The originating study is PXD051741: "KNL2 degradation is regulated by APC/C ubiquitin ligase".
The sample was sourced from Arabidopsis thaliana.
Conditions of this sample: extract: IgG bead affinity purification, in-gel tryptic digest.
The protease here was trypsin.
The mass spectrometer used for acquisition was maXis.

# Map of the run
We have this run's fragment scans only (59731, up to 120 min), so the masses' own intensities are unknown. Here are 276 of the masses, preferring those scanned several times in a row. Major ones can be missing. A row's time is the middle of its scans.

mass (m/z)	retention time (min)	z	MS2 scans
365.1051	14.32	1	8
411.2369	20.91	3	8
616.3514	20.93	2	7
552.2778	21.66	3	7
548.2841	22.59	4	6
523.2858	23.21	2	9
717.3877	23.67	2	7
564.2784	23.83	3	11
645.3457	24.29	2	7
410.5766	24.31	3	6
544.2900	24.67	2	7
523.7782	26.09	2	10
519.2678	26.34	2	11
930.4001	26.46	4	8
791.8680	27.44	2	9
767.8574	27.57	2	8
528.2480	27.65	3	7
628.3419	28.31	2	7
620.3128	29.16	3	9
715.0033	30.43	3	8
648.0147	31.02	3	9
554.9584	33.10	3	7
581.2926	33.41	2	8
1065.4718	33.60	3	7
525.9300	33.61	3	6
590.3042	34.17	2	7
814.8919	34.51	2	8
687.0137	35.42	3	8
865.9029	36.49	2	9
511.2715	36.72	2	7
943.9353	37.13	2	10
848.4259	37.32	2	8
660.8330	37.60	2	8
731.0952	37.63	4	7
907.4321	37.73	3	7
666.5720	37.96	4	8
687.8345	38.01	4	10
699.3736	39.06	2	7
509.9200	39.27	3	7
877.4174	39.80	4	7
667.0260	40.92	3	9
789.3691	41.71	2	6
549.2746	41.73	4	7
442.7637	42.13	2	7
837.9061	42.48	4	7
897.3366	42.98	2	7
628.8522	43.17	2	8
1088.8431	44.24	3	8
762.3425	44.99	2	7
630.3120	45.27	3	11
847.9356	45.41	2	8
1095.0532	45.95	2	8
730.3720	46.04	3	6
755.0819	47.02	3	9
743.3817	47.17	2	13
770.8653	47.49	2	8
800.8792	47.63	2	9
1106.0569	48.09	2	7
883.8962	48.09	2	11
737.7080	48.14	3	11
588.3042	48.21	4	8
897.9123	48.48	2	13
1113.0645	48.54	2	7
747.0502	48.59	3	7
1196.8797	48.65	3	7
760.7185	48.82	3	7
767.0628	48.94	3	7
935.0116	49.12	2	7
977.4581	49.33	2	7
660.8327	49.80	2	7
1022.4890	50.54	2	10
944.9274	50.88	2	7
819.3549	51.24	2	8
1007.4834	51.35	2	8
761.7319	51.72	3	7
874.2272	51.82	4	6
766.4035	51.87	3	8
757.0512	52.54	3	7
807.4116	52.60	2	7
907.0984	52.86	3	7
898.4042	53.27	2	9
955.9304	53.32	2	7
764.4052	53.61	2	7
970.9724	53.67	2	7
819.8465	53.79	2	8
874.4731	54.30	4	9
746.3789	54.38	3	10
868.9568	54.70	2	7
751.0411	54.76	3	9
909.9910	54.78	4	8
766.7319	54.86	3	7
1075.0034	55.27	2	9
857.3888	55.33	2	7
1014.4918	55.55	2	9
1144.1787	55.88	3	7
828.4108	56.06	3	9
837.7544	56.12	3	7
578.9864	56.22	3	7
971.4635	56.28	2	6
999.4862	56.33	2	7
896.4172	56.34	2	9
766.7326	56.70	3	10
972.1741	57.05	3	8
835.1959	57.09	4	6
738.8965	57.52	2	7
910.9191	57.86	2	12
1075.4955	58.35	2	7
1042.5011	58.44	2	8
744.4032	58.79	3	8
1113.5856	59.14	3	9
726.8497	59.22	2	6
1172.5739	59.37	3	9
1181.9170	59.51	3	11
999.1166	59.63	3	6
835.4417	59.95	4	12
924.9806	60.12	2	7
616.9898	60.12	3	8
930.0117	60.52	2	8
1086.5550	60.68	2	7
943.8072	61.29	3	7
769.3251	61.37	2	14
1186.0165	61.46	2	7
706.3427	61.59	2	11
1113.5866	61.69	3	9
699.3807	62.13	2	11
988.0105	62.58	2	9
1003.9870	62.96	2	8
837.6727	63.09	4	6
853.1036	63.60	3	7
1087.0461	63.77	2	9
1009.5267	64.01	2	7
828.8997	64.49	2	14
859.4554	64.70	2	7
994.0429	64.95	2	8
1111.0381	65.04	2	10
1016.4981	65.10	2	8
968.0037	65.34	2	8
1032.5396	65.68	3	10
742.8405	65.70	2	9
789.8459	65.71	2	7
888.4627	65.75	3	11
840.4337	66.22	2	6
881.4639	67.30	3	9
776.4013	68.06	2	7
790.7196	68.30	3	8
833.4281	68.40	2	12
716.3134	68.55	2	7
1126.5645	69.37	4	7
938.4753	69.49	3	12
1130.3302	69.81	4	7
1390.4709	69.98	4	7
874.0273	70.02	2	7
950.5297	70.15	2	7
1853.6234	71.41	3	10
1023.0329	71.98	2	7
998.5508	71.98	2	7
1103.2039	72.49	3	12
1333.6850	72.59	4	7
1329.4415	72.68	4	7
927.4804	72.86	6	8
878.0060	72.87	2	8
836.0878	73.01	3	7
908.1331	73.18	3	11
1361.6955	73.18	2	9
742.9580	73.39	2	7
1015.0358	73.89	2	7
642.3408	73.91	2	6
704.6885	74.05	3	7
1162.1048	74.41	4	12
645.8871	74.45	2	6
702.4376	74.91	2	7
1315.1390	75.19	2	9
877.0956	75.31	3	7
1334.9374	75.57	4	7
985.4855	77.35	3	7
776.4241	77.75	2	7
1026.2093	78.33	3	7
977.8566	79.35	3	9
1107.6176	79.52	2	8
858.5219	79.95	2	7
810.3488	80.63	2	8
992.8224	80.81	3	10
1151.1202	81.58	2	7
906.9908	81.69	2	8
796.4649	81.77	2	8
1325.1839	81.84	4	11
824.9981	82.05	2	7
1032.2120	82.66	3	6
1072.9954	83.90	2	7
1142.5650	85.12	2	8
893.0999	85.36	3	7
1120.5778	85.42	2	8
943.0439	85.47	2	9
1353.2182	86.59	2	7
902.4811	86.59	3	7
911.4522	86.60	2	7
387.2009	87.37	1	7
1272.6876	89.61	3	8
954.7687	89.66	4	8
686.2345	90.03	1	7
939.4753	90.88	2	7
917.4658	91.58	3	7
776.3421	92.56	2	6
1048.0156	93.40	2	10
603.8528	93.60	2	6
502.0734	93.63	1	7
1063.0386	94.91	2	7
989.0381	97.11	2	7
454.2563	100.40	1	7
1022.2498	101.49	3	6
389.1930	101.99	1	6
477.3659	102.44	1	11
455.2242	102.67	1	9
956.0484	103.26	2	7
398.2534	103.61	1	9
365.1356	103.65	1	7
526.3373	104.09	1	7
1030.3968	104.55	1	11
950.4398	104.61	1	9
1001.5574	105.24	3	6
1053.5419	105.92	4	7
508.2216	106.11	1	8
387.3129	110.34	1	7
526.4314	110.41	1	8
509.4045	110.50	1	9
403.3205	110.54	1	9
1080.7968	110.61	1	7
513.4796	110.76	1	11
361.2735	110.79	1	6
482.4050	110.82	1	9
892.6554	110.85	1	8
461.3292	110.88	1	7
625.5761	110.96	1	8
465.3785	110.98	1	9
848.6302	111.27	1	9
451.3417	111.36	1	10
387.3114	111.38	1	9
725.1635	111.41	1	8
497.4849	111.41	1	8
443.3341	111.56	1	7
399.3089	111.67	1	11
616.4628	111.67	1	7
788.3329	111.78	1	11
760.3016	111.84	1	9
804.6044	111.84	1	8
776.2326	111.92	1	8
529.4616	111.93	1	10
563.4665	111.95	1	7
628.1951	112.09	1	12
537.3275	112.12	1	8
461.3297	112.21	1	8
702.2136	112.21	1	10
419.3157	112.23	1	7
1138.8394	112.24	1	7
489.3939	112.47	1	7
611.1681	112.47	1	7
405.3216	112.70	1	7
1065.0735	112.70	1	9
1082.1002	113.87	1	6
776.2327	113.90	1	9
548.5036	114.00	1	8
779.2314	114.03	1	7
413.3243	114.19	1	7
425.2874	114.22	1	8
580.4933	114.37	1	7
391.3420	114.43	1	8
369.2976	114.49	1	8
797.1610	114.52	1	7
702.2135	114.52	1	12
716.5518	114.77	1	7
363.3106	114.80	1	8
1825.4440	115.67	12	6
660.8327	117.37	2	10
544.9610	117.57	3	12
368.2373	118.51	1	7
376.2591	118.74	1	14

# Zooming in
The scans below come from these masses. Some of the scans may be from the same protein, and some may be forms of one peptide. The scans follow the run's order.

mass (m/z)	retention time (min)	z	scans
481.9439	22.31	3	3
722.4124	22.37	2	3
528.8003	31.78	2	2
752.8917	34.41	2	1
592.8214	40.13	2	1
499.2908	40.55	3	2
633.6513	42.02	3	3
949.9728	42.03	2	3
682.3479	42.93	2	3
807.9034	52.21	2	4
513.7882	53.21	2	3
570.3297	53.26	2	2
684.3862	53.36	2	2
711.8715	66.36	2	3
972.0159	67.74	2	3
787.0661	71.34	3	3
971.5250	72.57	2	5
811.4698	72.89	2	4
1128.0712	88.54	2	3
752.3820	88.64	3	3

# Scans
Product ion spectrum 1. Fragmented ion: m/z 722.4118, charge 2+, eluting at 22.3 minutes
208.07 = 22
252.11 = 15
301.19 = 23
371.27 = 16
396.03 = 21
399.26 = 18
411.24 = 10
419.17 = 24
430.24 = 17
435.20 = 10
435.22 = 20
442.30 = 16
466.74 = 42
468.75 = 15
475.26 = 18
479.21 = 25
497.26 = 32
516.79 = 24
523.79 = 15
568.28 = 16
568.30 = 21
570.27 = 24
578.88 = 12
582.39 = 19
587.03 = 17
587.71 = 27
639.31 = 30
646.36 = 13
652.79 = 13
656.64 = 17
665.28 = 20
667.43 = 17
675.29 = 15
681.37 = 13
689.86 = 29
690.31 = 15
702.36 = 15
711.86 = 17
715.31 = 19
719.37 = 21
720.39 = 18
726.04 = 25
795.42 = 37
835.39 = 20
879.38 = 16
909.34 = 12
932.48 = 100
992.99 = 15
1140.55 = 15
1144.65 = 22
Proposed peptide: SVLVIHNIAHQGR (99%)
Annotated peaks:
371.27 a4
399.26 b4
466.74 y8 2+
497.26 y4
568.30 y5
681.37 y6
795.42 y7
932.48 y8
1144.65 y10

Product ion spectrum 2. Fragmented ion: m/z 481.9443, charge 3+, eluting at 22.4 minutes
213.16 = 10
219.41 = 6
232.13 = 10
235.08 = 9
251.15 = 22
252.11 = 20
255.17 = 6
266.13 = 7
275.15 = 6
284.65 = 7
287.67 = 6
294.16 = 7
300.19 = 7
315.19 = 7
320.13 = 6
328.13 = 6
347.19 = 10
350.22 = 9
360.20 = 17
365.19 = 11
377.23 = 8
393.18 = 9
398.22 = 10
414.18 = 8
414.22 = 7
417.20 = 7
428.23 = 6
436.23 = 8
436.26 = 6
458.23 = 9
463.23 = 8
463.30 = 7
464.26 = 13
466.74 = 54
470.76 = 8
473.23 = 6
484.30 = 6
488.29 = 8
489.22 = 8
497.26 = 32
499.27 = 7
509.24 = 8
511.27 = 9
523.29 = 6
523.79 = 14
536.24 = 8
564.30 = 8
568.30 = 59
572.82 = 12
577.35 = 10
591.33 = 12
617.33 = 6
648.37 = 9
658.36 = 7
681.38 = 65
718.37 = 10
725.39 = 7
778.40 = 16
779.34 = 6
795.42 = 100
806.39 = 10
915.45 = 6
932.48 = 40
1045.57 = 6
The same neutral mass as scan 1, at another charge and at about the same time. The peaks in common include that scan's y4, y5, y6, y7, y8 and y8 2+.
Proposed peptide: SVLVIHNIAHQGR (99%)
Annotated peaks:
213.16 int. VL
251.15 int. IH
252.11 int. HN
266.13 int. HQ
284.65 y5 2+
300.19 b3
350.22 int. VIH
360.20 y3
365.19 int. IHN
398.22 y7 2+
436.23 int. HNIA
458.23 y8-NH3 2+
463.30 int. LVIH
464.26 int. VIHN
466.74 y8 2+
497.26 y4
523.29 y9 2+
568.30 y5
572.82 y10 2+
681.38 y6
778.40 y7-NH3
795.42 y7
915.45 y8-NH3
932.48 y8
1045.57 y9

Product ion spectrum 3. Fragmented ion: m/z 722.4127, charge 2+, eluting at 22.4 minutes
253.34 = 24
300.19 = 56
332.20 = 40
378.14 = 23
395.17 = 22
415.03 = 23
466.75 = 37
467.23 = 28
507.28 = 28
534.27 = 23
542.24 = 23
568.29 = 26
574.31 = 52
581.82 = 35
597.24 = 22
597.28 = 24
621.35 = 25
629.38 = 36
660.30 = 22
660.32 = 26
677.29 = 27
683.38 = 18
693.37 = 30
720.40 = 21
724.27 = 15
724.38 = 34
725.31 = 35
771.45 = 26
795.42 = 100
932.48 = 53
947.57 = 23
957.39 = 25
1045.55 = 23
The same neutral mass as scan 2, in a different charge state and at about the same time. The peaks in common include that scan's b3, y5, y7, y8, y8 2+ and y9.
Proposed peptide: SVLVIHNIAHQGR (99%)
Annotated peaks:
300.19 b3
466.75 y8 2+
568.29 y5
795.42 y7
932.48 y8
947.57 b9
1045.55 y9

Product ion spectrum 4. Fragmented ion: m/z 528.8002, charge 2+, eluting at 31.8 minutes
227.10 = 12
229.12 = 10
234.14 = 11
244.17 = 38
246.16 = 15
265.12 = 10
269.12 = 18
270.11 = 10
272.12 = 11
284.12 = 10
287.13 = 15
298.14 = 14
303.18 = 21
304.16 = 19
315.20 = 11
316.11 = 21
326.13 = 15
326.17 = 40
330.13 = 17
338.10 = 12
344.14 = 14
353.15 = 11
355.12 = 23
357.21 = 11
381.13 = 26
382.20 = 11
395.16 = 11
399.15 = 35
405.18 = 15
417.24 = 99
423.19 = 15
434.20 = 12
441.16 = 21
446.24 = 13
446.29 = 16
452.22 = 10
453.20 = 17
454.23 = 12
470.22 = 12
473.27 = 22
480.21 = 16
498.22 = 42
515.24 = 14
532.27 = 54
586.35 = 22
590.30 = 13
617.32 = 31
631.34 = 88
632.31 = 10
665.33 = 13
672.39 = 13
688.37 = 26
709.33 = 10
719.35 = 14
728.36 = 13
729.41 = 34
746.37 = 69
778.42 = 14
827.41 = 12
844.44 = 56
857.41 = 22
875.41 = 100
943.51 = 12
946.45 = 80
Proposed peptide: IVN(deam)GPEVLSK (90%)
Annotated peaks:
234.14 y2
446.29 y4
672.39 y6
729.41 y7
827.41 y8-NH3
844.44 y8
943.51 y9

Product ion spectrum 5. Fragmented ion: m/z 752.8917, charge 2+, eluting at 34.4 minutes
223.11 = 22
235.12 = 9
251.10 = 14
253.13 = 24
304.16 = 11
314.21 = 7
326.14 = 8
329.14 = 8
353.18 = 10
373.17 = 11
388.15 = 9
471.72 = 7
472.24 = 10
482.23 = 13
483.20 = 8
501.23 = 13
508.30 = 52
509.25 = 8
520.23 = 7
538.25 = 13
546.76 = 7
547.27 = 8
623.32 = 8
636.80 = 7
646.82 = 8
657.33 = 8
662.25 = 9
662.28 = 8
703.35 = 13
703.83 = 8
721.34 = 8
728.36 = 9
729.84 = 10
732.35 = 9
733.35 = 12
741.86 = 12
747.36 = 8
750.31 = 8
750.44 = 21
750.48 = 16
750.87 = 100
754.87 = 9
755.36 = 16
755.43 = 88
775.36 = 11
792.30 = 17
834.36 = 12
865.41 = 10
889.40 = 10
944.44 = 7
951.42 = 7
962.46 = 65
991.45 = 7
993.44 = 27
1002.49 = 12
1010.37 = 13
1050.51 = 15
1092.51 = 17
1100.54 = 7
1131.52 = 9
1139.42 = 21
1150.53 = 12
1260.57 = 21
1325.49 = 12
Proposed peptide: VLTVSHGYSWEVK (55%); none of these (45%)
Annotated peaks:
314.21 b3
546.76 y9 2+
703.35 y12 2+
1092.51 y9

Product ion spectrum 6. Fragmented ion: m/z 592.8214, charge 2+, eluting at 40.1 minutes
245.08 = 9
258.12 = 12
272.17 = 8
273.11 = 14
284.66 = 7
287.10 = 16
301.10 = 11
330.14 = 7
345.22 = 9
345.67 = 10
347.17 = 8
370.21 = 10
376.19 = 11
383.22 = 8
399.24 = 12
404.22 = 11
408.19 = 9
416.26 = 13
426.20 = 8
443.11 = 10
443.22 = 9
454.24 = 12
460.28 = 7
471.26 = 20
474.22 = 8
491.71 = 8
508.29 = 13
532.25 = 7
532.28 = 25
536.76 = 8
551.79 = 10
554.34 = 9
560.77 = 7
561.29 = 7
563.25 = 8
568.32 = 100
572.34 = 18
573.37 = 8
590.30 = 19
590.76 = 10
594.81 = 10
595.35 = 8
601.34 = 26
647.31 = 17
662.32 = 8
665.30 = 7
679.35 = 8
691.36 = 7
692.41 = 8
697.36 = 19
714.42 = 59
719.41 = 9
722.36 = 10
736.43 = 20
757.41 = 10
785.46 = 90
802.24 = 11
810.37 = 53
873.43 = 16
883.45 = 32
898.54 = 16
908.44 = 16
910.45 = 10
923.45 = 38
Proposed peptide: DGNIALNAIQR (99%)
Annotated peaks:
287.10 b3
370.21 int. ALNA
399.24 y3-NH3
416.26 y3
601.34 y5
714.42 y6
785.46 y7
898.54 y8

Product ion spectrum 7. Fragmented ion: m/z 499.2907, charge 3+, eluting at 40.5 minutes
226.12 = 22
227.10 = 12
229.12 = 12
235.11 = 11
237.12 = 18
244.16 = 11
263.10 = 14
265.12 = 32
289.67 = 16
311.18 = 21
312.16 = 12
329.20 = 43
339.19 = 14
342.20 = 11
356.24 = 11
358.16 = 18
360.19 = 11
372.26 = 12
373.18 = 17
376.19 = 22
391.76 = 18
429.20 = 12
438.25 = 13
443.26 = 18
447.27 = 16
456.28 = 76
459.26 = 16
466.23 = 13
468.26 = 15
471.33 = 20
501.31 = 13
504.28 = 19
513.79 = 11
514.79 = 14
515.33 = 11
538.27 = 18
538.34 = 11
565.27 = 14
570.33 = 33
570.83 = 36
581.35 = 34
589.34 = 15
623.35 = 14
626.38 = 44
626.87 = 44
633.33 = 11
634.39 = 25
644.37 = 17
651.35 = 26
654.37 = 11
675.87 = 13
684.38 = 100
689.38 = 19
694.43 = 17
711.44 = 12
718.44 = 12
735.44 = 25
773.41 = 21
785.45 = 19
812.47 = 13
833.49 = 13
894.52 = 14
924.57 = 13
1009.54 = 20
Proposed peptide: KDLLDEALLRPGR (99%)
Annotated peaks:
226.12 b2-H2O
227.10 b2-NH3
311.18 y3-H2O
329.20 y3
342.20 int. DLL
356.24 y6 2+
391.76 y7 2+
429.20 int. LDEA
447.27 y8-H2O 2+
456.28 y8 2+
468.26 y4-NH3
513.79 y9 2+
570.33 y10 2+
570.83 y10 2+ M+1
581.35 y5-NH3
626.87 y11 2+
675.87 y12-NH3 2+
684.38 y12 2+
694.43 y6-NH3
894.52 y8-NH3
1009.54 y9-NH3

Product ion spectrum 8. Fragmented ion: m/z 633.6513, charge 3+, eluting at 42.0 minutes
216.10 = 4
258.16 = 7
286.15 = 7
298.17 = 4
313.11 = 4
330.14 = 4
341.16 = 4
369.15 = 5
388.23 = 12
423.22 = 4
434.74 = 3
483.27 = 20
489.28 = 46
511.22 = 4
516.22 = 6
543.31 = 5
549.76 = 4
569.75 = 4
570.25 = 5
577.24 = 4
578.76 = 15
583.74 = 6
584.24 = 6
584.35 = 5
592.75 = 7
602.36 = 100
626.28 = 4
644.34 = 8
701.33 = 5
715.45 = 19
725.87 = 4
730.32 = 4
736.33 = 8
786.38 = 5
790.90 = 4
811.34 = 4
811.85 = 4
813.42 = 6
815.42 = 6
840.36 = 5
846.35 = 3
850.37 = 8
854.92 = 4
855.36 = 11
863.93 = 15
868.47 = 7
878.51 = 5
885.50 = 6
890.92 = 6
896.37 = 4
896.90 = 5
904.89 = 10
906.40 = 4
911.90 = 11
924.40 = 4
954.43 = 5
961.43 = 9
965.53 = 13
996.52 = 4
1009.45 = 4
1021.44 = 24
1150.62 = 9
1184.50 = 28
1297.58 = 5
Proposed peptide: ATFEYHGTNYILTVNR (99%)
Annotated peaks:
216.10 int. TN
388.23 y3
489.28 y4
511.22 b9 2+
577.24 int. FEYH
583.74 b10-H2O 2+
584.24 b10-NH3 2+
584.35 y5-H2O
592.75 b10 2+
602.36 y5
644.34 y11 2+
715.45 y6
725.87 y12 2+
854.92 y14-H2O 2+
863.93 y14 2+
878.51 y7
1021.44 b9
1150.62 y10
1184.50 b10
1297.58 b11

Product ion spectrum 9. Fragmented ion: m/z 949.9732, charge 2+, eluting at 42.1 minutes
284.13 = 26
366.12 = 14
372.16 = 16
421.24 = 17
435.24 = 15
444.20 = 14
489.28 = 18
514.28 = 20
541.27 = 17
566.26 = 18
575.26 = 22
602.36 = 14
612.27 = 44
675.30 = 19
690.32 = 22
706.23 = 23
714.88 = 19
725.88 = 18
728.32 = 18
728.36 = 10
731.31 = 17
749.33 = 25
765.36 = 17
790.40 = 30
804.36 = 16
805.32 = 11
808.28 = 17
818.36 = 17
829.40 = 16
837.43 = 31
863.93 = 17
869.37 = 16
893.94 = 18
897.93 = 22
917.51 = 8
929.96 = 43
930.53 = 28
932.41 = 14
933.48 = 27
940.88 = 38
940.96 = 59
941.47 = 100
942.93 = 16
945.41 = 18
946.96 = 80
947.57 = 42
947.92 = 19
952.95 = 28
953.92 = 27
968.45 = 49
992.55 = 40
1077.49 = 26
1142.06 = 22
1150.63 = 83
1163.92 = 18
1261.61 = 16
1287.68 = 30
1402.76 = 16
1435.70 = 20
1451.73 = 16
Same neutral mass as scan 8, in a different charge state and at about the same time. Shared peaks include scan 8's y4, y5, y10, y12 2+ and y14 2+.
Proposed peptide: ATFEYHGTNYILTVNR (99%)
Annotated peaks:
489.28 y4
602.36 y5
612.27 b5
725.88 y12 2+
731.31 b6-H2O
749.33 b6
790.40 y13 2+
863.93 y14 2+
940.96 parent-H2O 2+
941.47 parent-NH3 2+
992.55 y8
1150.63 y10
1287.68 y11

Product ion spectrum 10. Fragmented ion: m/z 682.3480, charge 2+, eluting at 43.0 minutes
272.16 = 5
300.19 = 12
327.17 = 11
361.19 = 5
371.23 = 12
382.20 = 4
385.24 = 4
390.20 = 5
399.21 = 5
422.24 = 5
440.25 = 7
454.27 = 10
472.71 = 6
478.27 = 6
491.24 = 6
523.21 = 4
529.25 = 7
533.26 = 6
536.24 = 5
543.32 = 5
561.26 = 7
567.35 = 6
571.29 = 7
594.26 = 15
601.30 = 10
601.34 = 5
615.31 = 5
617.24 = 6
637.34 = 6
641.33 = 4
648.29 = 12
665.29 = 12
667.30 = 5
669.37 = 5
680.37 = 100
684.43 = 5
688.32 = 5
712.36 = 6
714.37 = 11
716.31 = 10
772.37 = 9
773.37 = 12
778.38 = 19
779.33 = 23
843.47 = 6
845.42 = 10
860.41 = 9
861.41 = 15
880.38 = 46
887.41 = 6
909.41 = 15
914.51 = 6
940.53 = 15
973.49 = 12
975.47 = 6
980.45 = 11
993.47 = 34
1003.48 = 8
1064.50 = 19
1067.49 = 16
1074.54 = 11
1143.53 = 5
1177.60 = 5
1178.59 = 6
Proposed peptide: VSIASTLC(cam)DGAAAK (60%); none of these (40%)
Annotated peaks:
272.16 y3-NH3
300.19 b3
371.23 b4
440.25 b5-H2O
975.47 y10-H2O
993.47 y10
1064.50 y11
1177.60 y12
1178.59 y12 M+1

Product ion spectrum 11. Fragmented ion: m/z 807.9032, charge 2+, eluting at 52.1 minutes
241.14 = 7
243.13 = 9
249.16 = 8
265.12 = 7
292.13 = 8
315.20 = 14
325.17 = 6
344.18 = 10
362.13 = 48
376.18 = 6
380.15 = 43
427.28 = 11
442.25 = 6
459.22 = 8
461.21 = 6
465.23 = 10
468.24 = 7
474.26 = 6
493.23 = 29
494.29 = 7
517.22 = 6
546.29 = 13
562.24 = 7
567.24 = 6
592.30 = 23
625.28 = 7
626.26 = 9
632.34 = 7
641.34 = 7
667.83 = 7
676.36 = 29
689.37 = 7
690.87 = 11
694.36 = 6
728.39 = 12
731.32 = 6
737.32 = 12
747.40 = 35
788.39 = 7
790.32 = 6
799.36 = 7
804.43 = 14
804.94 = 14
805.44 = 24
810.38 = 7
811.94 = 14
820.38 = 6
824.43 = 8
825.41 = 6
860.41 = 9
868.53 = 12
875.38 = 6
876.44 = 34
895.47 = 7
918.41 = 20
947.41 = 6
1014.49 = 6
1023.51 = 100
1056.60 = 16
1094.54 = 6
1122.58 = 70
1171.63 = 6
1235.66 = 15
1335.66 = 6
Proposed peptide: DTYIVFEASNASGIK (90%)
Annotated peaks:
362.13 b3-H2O
376.18 int. VFE
380.15 b3
465.23 a4
493.23 b4
592.30 b5
676.36 y7
747.40 y8
876.44 y9
1023.51 y10
1122.58 y11
1235.66 y12

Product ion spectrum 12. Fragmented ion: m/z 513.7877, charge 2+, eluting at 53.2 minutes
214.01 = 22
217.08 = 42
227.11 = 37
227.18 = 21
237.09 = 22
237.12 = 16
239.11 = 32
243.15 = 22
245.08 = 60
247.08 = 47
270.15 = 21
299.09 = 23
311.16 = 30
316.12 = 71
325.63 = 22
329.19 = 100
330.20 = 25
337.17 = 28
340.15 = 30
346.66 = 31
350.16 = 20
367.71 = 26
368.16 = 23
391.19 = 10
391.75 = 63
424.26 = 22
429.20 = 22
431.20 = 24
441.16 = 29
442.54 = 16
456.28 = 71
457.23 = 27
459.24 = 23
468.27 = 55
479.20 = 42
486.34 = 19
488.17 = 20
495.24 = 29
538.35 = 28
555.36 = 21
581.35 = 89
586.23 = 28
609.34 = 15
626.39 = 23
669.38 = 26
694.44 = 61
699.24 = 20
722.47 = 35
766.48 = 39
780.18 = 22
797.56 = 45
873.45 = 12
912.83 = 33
Compared with scan 7, this peptide measures about 469.29 Da lighter. Recurring here: that scan's y3, y7 2+ and y8 2+.
Proposed peptide: DEALLRPGR (99%)
Annotated peaks:
217.08 a2
243.15 y4 2+
245.08 b2
316.12 b3
329.19 y3
391.75 y7 2+
429.20 b4
456.28 y8 2+
468.27 y4-NH3
581.35 y5-NH3
694.44 y6-NH3

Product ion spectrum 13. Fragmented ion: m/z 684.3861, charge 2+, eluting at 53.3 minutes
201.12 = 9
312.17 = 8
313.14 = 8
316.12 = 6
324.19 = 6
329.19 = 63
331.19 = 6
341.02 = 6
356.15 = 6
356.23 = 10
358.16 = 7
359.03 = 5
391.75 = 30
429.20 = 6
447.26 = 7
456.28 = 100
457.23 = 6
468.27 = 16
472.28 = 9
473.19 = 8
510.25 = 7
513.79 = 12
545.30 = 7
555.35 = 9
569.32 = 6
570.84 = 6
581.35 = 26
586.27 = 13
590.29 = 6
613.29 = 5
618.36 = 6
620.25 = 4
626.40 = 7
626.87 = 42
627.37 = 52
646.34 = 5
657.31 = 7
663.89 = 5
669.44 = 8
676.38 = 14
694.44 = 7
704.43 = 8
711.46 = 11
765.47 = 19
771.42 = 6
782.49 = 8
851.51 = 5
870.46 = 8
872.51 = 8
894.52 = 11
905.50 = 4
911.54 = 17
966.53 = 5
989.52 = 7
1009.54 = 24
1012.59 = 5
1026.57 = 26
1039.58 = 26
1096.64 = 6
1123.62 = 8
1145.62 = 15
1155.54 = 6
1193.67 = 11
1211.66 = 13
Compared with scan 7, this peptide measures about 128.09 Da lighter. Shared peaks include that scan's y3, y6 2+, y7 2+, y8 2+, y9 2+ and y11 2+.
Proposed peptide: DLLDEALLRPGR (99%)
Annotated peaks:
201.12 a2
312.17 y3-NH3
324.19 b3-H2O
329.19 y3
356.23 y6 2+
358.16 int. LDE
391.75 y7 2+
429.20 int. LDEA
447.26 y8-H2O 2+
456.28 y8 2+
457.23 b4
468.27 y4-NH3
513.79 y9 2+
581.35 y5-NH3
586.27 b5
618.36 y11-NH3 2+
626.87 y11 2+
627.37 y11 2+ M+1
657.31 b6
694.44 y6-NH3
711.46 y6
765.47 y7-NH3
782.49 y7
894.52 y8-NH3
911.54 y8
1009.54 y9-NH3
1026.57 y9
1039.58 b9
1193.67 b11

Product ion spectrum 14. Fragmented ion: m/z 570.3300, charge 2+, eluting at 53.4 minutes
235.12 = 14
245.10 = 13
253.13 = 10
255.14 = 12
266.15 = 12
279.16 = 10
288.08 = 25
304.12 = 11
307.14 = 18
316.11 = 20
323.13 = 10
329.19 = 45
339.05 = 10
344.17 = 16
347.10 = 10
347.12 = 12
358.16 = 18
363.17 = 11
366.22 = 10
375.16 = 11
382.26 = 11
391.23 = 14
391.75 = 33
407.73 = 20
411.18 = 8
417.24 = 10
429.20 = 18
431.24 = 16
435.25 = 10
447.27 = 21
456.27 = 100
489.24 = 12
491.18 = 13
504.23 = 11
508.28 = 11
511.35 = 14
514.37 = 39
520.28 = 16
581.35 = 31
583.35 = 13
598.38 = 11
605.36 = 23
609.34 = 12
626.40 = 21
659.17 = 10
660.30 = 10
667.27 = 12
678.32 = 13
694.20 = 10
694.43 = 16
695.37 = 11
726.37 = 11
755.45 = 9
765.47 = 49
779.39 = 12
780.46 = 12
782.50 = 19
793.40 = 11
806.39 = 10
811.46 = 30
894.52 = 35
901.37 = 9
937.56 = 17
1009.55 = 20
Compared with scan 12, the neutral mass is about 113.08 Da heavier. Shared peaks include scan 12's y3, y7 2+ and y8 2+. Moved by the same mass: scan 12's b2 to 358.16 (b3 here), b3 to 429.20 (b4 here).
Proposed peptide: LDEALLRPGR (99%)
Annotated peaks:
316.11 int. DEA
329.19 y3
358.16 b3
391.75 y7 2+
411.18 b4-H2O
429.20 b4
447.27 y8-H2O 2+
456.27 y8 2+
581.35 y5-NH3
598.38 y5
694.43 y6-NH3
765.47 y7-NH3
782.50 y7
811.46 b7
894.52 y8-NH3

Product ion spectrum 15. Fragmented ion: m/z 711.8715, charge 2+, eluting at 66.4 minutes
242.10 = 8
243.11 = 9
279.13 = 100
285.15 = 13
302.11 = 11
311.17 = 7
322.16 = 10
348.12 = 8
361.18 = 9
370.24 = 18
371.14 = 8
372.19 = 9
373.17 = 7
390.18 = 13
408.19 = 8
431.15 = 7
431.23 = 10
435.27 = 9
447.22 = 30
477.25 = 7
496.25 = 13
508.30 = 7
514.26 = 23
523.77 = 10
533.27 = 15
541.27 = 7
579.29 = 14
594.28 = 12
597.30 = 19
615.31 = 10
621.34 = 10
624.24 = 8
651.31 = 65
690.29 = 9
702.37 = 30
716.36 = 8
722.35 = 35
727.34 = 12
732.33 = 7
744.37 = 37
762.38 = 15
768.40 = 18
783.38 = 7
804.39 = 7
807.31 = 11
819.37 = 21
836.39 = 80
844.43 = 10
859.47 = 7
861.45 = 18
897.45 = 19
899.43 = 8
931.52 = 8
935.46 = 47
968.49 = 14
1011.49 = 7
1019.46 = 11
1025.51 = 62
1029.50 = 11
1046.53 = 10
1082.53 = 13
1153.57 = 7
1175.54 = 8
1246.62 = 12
Proposed peptide: GIGGLGAEFADIFR (90%)
Annotated peaks:
285.15 b4
435.27 y3
533.27 y4-NH3
621.34 y5
768.40 y6
897.45 y7
968.49 y8
1025.51 y9

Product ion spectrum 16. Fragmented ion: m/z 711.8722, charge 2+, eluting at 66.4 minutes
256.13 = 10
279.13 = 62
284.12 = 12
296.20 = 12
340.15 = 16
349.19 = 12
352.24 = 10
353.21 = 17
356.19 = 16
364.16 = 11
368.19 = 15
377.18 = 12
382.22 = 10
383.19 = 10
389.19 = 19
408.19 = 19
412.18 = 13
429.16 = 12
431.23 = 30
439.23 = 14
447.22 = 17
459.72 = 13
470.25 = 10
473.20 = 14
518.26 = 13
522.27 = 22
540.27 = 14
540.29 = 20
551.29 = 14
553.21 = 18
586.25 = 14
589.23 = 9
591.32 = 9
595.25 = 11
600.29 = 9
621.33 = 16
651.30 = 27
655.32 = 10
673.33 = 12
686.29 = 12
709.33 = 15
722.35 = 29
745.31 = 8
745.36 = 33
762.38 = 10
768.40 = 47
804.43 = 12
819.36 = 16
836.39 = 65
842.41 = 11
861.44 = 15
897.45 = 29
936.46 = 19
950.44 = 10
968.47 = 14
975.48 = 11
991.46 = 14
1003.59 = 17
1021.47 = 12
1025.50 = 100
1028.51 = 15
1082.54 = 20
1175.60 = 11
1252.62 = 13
Same precursor as scan 15 and at about the same time. Shared peaks include that scan's y5, y6, y7, y8 and y9.
Proposed peptide: GIGGLGAEFADIFR (90%)
Annotated peaks:
621.33 y5
768.40 y6
897.45 y7
968.47 y8
1025.50 y9
1252.62 y12

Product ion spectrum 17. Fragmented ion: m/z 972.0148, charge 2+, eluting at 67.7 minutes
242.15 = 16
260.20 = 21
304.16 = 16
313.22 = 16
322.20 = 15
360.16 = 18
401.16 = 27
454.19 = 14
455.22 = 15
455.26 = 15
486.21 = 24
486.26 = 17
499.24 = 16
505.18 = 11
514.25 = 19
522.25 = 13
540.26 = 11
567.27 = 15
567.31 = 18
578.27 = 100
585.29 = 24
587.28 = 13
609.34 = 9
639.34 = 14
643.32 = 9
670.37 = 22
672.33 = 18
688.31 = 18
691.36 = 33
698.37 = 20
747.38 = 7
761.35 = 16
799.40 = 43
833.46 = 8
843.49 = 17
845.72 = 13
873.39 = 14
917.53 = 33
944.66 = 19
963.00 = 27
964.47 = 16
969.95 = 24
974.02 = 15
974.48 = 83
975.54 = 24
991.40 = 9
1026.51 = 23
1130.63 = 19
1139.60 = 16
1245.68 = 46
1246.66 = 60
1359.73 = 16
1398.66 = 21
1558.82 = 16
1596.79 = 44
Proposed peptide: IDGVEALN(deam)NVLLIGMTNR (98%)
Annotated peaks:
401.16 int. DGVE
486.26 a5
514.25 b5
567.27 b6-H2O
578.27 y5
585.29 b6
670.37 a7
691.36 y6
698.37 b7
917.53 y8
963.00 parent-H2O 2+
1026.51 b10
1130.63 y10
1139.60 b11
1245.68 y11
1558.82 y14

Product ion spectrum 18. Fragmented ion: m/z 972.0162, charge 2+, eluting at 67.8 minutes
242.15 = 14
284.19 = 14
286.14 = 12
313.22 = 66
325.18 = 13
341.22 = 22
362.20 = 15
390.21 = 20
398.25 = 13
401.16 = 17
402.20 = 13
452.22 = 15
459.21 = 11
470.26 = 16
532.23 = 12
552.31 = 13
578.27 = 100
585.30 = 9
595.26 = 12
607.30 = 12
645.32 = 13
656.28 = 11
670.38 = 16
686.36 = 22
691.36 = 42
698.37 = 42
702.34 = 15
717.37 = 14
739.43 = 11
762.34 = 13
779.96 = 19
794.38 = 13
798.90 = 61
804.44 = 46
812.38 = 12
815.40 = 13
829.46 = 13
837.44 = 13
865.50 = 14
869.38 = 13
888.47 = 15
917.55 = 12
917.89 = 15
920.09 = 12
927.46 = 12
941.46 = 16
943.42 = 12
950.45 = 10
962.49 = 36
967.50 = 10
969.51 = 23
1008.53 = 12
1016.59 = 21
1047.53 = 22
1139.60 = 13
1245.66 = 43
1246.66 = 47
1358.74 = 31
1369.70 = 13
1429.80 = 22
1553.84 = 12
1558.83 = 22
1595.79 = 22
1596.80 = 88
The same precursor as scan 17 and at about the same time. A modification may sit on another residue here, which would move the fragments between the two sites. Shared peaks include scan 17's b6, b7, b11, y5, y6, y11 and y14.
Proposed peptide: IDGVEALNN(deam)VLLIGMTNR (85%); IDGVEALN(deam)NVLLIGMTNR (15%)
The site of the modification is ambiguous.
Annotated peaks for the first candidate:
286.14 b3
390.21 y3
578.27 y5
585.30 b6
670.38 a7
691.36 y6
698.37 b7
804.44 y7
829.46 y15 2+
927.46 b9
1016.59 y9
1139.60 b11
1245.66 y11
1246.66 y11 M+1
1358.74 y12
1429.80 y13
1553.84 b15
1558.83 y14

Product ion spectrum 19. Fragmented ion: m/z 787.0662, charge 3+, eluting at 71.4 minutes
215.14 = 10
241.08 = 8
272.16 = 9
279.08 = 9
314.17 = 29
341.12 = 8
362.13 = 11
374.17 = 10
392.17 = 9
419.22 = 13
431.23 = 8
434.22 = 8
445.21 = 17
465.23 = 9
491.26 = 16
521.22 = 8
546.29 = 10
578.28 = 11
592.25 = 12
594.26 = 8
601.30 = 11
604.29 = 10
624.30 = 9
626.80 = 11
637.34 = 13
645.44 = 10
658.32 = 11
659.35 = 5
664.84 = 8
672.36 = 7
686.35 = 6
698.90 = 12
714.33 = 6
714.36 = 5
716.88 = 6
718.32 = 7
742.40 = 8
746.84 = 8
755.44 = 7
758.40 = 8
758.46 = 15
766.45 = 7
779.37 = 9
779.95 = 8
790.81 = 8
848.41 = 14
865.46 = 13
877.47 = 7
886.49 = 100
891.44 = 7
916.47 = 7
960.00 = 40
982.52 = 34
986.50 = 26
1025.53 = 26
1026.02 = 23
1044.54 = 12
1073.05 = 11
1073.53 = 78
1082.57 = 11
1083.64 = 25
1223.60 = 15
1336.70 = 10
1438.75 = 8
Proposed peptide: TLGDASELHVIIFDEIDAIC(cam)K (90%)
Annotated peaks:
215.14 b2
272.16 b3
491.26 y4
848.41 y7
877.47 b16 2+
1044.54 y18 2+
1073.05 y19 2+
1223.60 y10
1336.70 y11

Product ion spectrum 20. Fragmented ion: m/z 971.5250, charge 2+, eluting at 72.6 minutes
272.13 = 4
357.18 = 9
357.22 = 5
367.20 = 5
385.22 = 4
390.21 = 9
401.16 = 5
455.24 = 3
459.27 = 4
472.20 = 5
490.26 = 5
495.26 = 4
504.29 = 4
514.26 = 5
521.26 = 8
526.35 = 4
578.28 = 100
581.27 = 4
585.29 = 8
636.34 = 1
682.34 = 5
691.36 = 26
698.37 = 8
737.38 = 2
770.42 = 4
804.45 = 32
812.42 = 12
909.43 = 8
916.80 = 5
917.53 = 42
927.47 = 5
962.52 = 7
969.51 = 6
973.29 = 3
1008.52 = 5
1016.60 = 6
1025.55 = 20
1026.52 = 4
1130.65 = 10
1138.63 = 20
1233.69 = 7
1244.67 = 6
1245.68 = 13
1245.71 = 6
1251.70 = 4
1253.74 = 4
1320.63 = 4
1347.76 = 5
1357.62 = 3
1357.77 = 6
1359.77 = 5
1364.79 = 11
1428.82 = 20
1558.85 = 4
Relative to scan 17, this peptide measures about 0.98 Da lighter. Shared peaks include that scan's b5, b6, b7, y5, y6, y8 and y10. Moved by the same mass: that scan's b10 to 1025.55, b11 to 1138.63, y11 to 1244.67.
Proposed peptide: IDGVEALNNVLLIGMTNR (99%)
Annotated peaks:
272.13 int. DGV
357.18 int. GVEA
357.22 a4
367.20 b4-H2O
385.22 b4
390.21 y3
514.26 b5
521.26 y4
578.28 y5
585.29 b6
691.36 y6
698.37 b7
770.42 y14-H2O 2+
804.45 y7
812.42 b8
909.43 b9-NH3
917.53 y8
962.52 parent-H2O 2+
1008.52 b10-NH3
1016.60 y9
1025.55 b10
1130.65 y10
1138.63 b11
1233.69 b12-H2O
1244.67 y11
1251.70 b12
1347.76 b13-NH3
1357.77 y12
1364.79 b13
1428.82 y13

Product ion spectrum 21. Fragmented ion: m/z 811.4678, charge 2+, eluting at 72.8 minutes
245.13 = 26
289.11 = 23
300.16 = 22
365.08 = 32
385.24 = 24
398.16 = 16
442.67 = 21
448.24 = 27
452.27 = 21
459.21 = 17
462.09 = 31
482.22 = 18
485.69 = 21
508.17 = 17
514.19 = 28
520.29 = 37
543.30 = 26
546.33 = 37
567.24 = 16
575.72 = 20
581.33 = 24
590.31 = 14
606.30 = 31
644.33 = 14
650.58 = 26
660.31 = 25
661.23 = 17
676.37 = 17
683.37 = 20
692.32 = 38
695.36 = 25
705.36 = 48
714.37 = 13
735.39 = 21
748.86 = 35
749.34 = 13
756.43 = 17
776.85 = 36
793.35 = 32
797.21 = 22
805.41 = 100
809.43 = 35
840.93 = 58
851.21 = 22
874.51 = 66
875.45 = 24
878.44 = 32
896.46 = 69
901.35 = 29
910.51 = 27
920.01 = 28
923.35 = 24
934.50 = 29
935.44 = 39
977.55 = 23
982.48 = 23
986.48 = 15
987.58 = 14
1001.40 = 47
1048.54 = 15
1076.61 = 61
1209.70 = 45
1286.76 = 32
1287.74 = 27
Proposed peptide: ELGLPVRPDVPLIGF (60%); none of these (40%)
Annotated peaks:
300.16 b3
546.33 y5
977.55 b9
1076.61 b10
1209.70 y11
1286.76 b12

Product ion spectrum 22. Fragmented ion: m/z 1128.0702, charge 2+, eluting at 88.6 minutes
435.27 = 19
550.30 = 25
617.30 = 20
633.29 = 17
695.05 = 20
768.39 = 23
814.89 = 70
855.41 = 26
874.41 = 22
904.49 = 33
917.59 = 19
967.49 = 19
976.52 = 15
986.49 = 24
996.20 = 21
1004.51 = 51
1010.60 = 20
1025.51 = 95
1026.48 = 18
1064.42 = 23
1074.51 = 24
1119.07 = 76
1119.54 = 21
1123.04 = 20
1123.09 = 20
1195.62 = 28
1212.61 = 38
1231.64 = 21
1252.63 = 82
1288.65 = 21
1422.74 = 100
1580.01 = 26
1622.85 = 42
Proposed peptide: EFNLESLGIGGLGAEFADIFR (90%)
Annotated peaks:
435.27 y3
550.30 y4
633.29 b5
986.49 b9-NH3
1025.51 y9
1119.07 parent-H2O 2+
1195.62 y11
1212.61 b12-H2O
1252.63 y12
1422.74 y14
1622.85 y16

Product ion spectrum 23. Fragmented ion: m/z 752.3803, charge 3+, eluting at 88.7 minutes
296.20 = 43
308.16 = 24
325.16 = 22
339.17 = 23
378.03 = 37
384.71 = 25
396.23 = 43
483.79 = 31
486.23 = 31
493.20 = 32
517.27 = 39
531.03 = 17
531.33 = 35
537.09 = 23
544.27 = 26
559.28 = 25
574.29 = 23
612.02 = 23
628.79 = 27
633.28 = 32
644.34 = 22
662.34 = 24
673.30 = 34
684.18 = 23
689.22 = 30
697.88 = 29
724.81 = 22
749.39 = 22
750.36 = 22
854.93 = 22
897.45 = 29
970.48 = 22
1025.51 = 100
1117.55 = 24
Relative to scan 15, the neutral mass is about 832.39 Da heavier. Shared peaks include scan 15's y7 and y9. Shifted by that mass: scan 15's b4 to 1117.55 (b11 here).
Proposed peptide: EFNLESLGIGGLGAEFADIFR (90%)
Annotated peaks:
384.71 y6 2+
486.23 b4-H2O
633.28 b5
897.45 y7
1025.51 y9
1117.55 b11

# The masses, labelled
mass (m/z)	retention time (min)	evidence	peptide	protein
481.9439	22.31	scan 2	SVLVIHNIAHQGR	SS2
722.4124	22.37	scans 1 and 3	SVLVIHNIAHQGR	SS2
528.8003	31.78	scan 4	IVN(deam)GPEVLSK	NSF
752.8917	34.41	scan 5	VLTVSHGYSWEVK (uncertain)	SS2, if the peptide is right
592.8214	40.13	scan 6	DGNIALNAIQR	NSF
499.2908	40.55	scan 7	KDLLDEALLRPGR	NSF
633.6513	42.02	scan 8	ATFEYHGTNYILTVNR	NSF
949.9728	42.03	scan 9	ATFEYHGTNYILTVNR	NSF
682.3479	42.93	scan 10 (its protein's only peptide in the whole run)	VSIASTLC(cam)DGAAAK (uncertain)	Exocyst complex component Sec3 PIP2-binding N-terminal domain-containing protein (A0A178W0P7), if the peptide is right (rests on one peptide)
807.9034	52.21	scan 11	DTYIVFEASNASGIK	NSF
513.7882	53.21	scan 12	DEALLRPGR	NSF
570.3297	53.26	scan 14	LDEALLRPGR	NSF
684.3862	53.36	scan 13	DLLDEALLRPGR	NSF
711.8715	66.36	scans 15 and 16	GIGGLGAEFADIFR	NSF
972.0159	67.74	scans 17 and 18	IDGVEALN(deam)NVLLIGMTNR	NSF
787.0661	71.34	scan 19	TLGDASELHVIIFDEIDAIC(cam)K	NSF
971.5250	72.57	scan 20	IDGVEALNNVLLIGMTNR	NSF
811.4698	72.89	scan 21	ELGLPVRPDVPLIGF (uncertain)	SS2, if the peptide is right
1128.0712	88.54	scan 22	EFNLESLGIGGLGAEFADIFR	NSF
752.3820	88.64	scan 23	EFNLESLGIGGLGAEFADIFR	NSF

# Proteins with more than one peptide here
- Scans 4, 6, 7, 8, 9, 11, 12, 13, 14, 15, 16, 17, 18, 19, 20, 22 and 23: 12 peptides of Vesicle-fusing ATPase (NSF, Q9M0Y8). These scans cover residues 66-76, 143-158, 178-192, 209-229, 281-290, 312-332 and 355-385 of its 742 residues.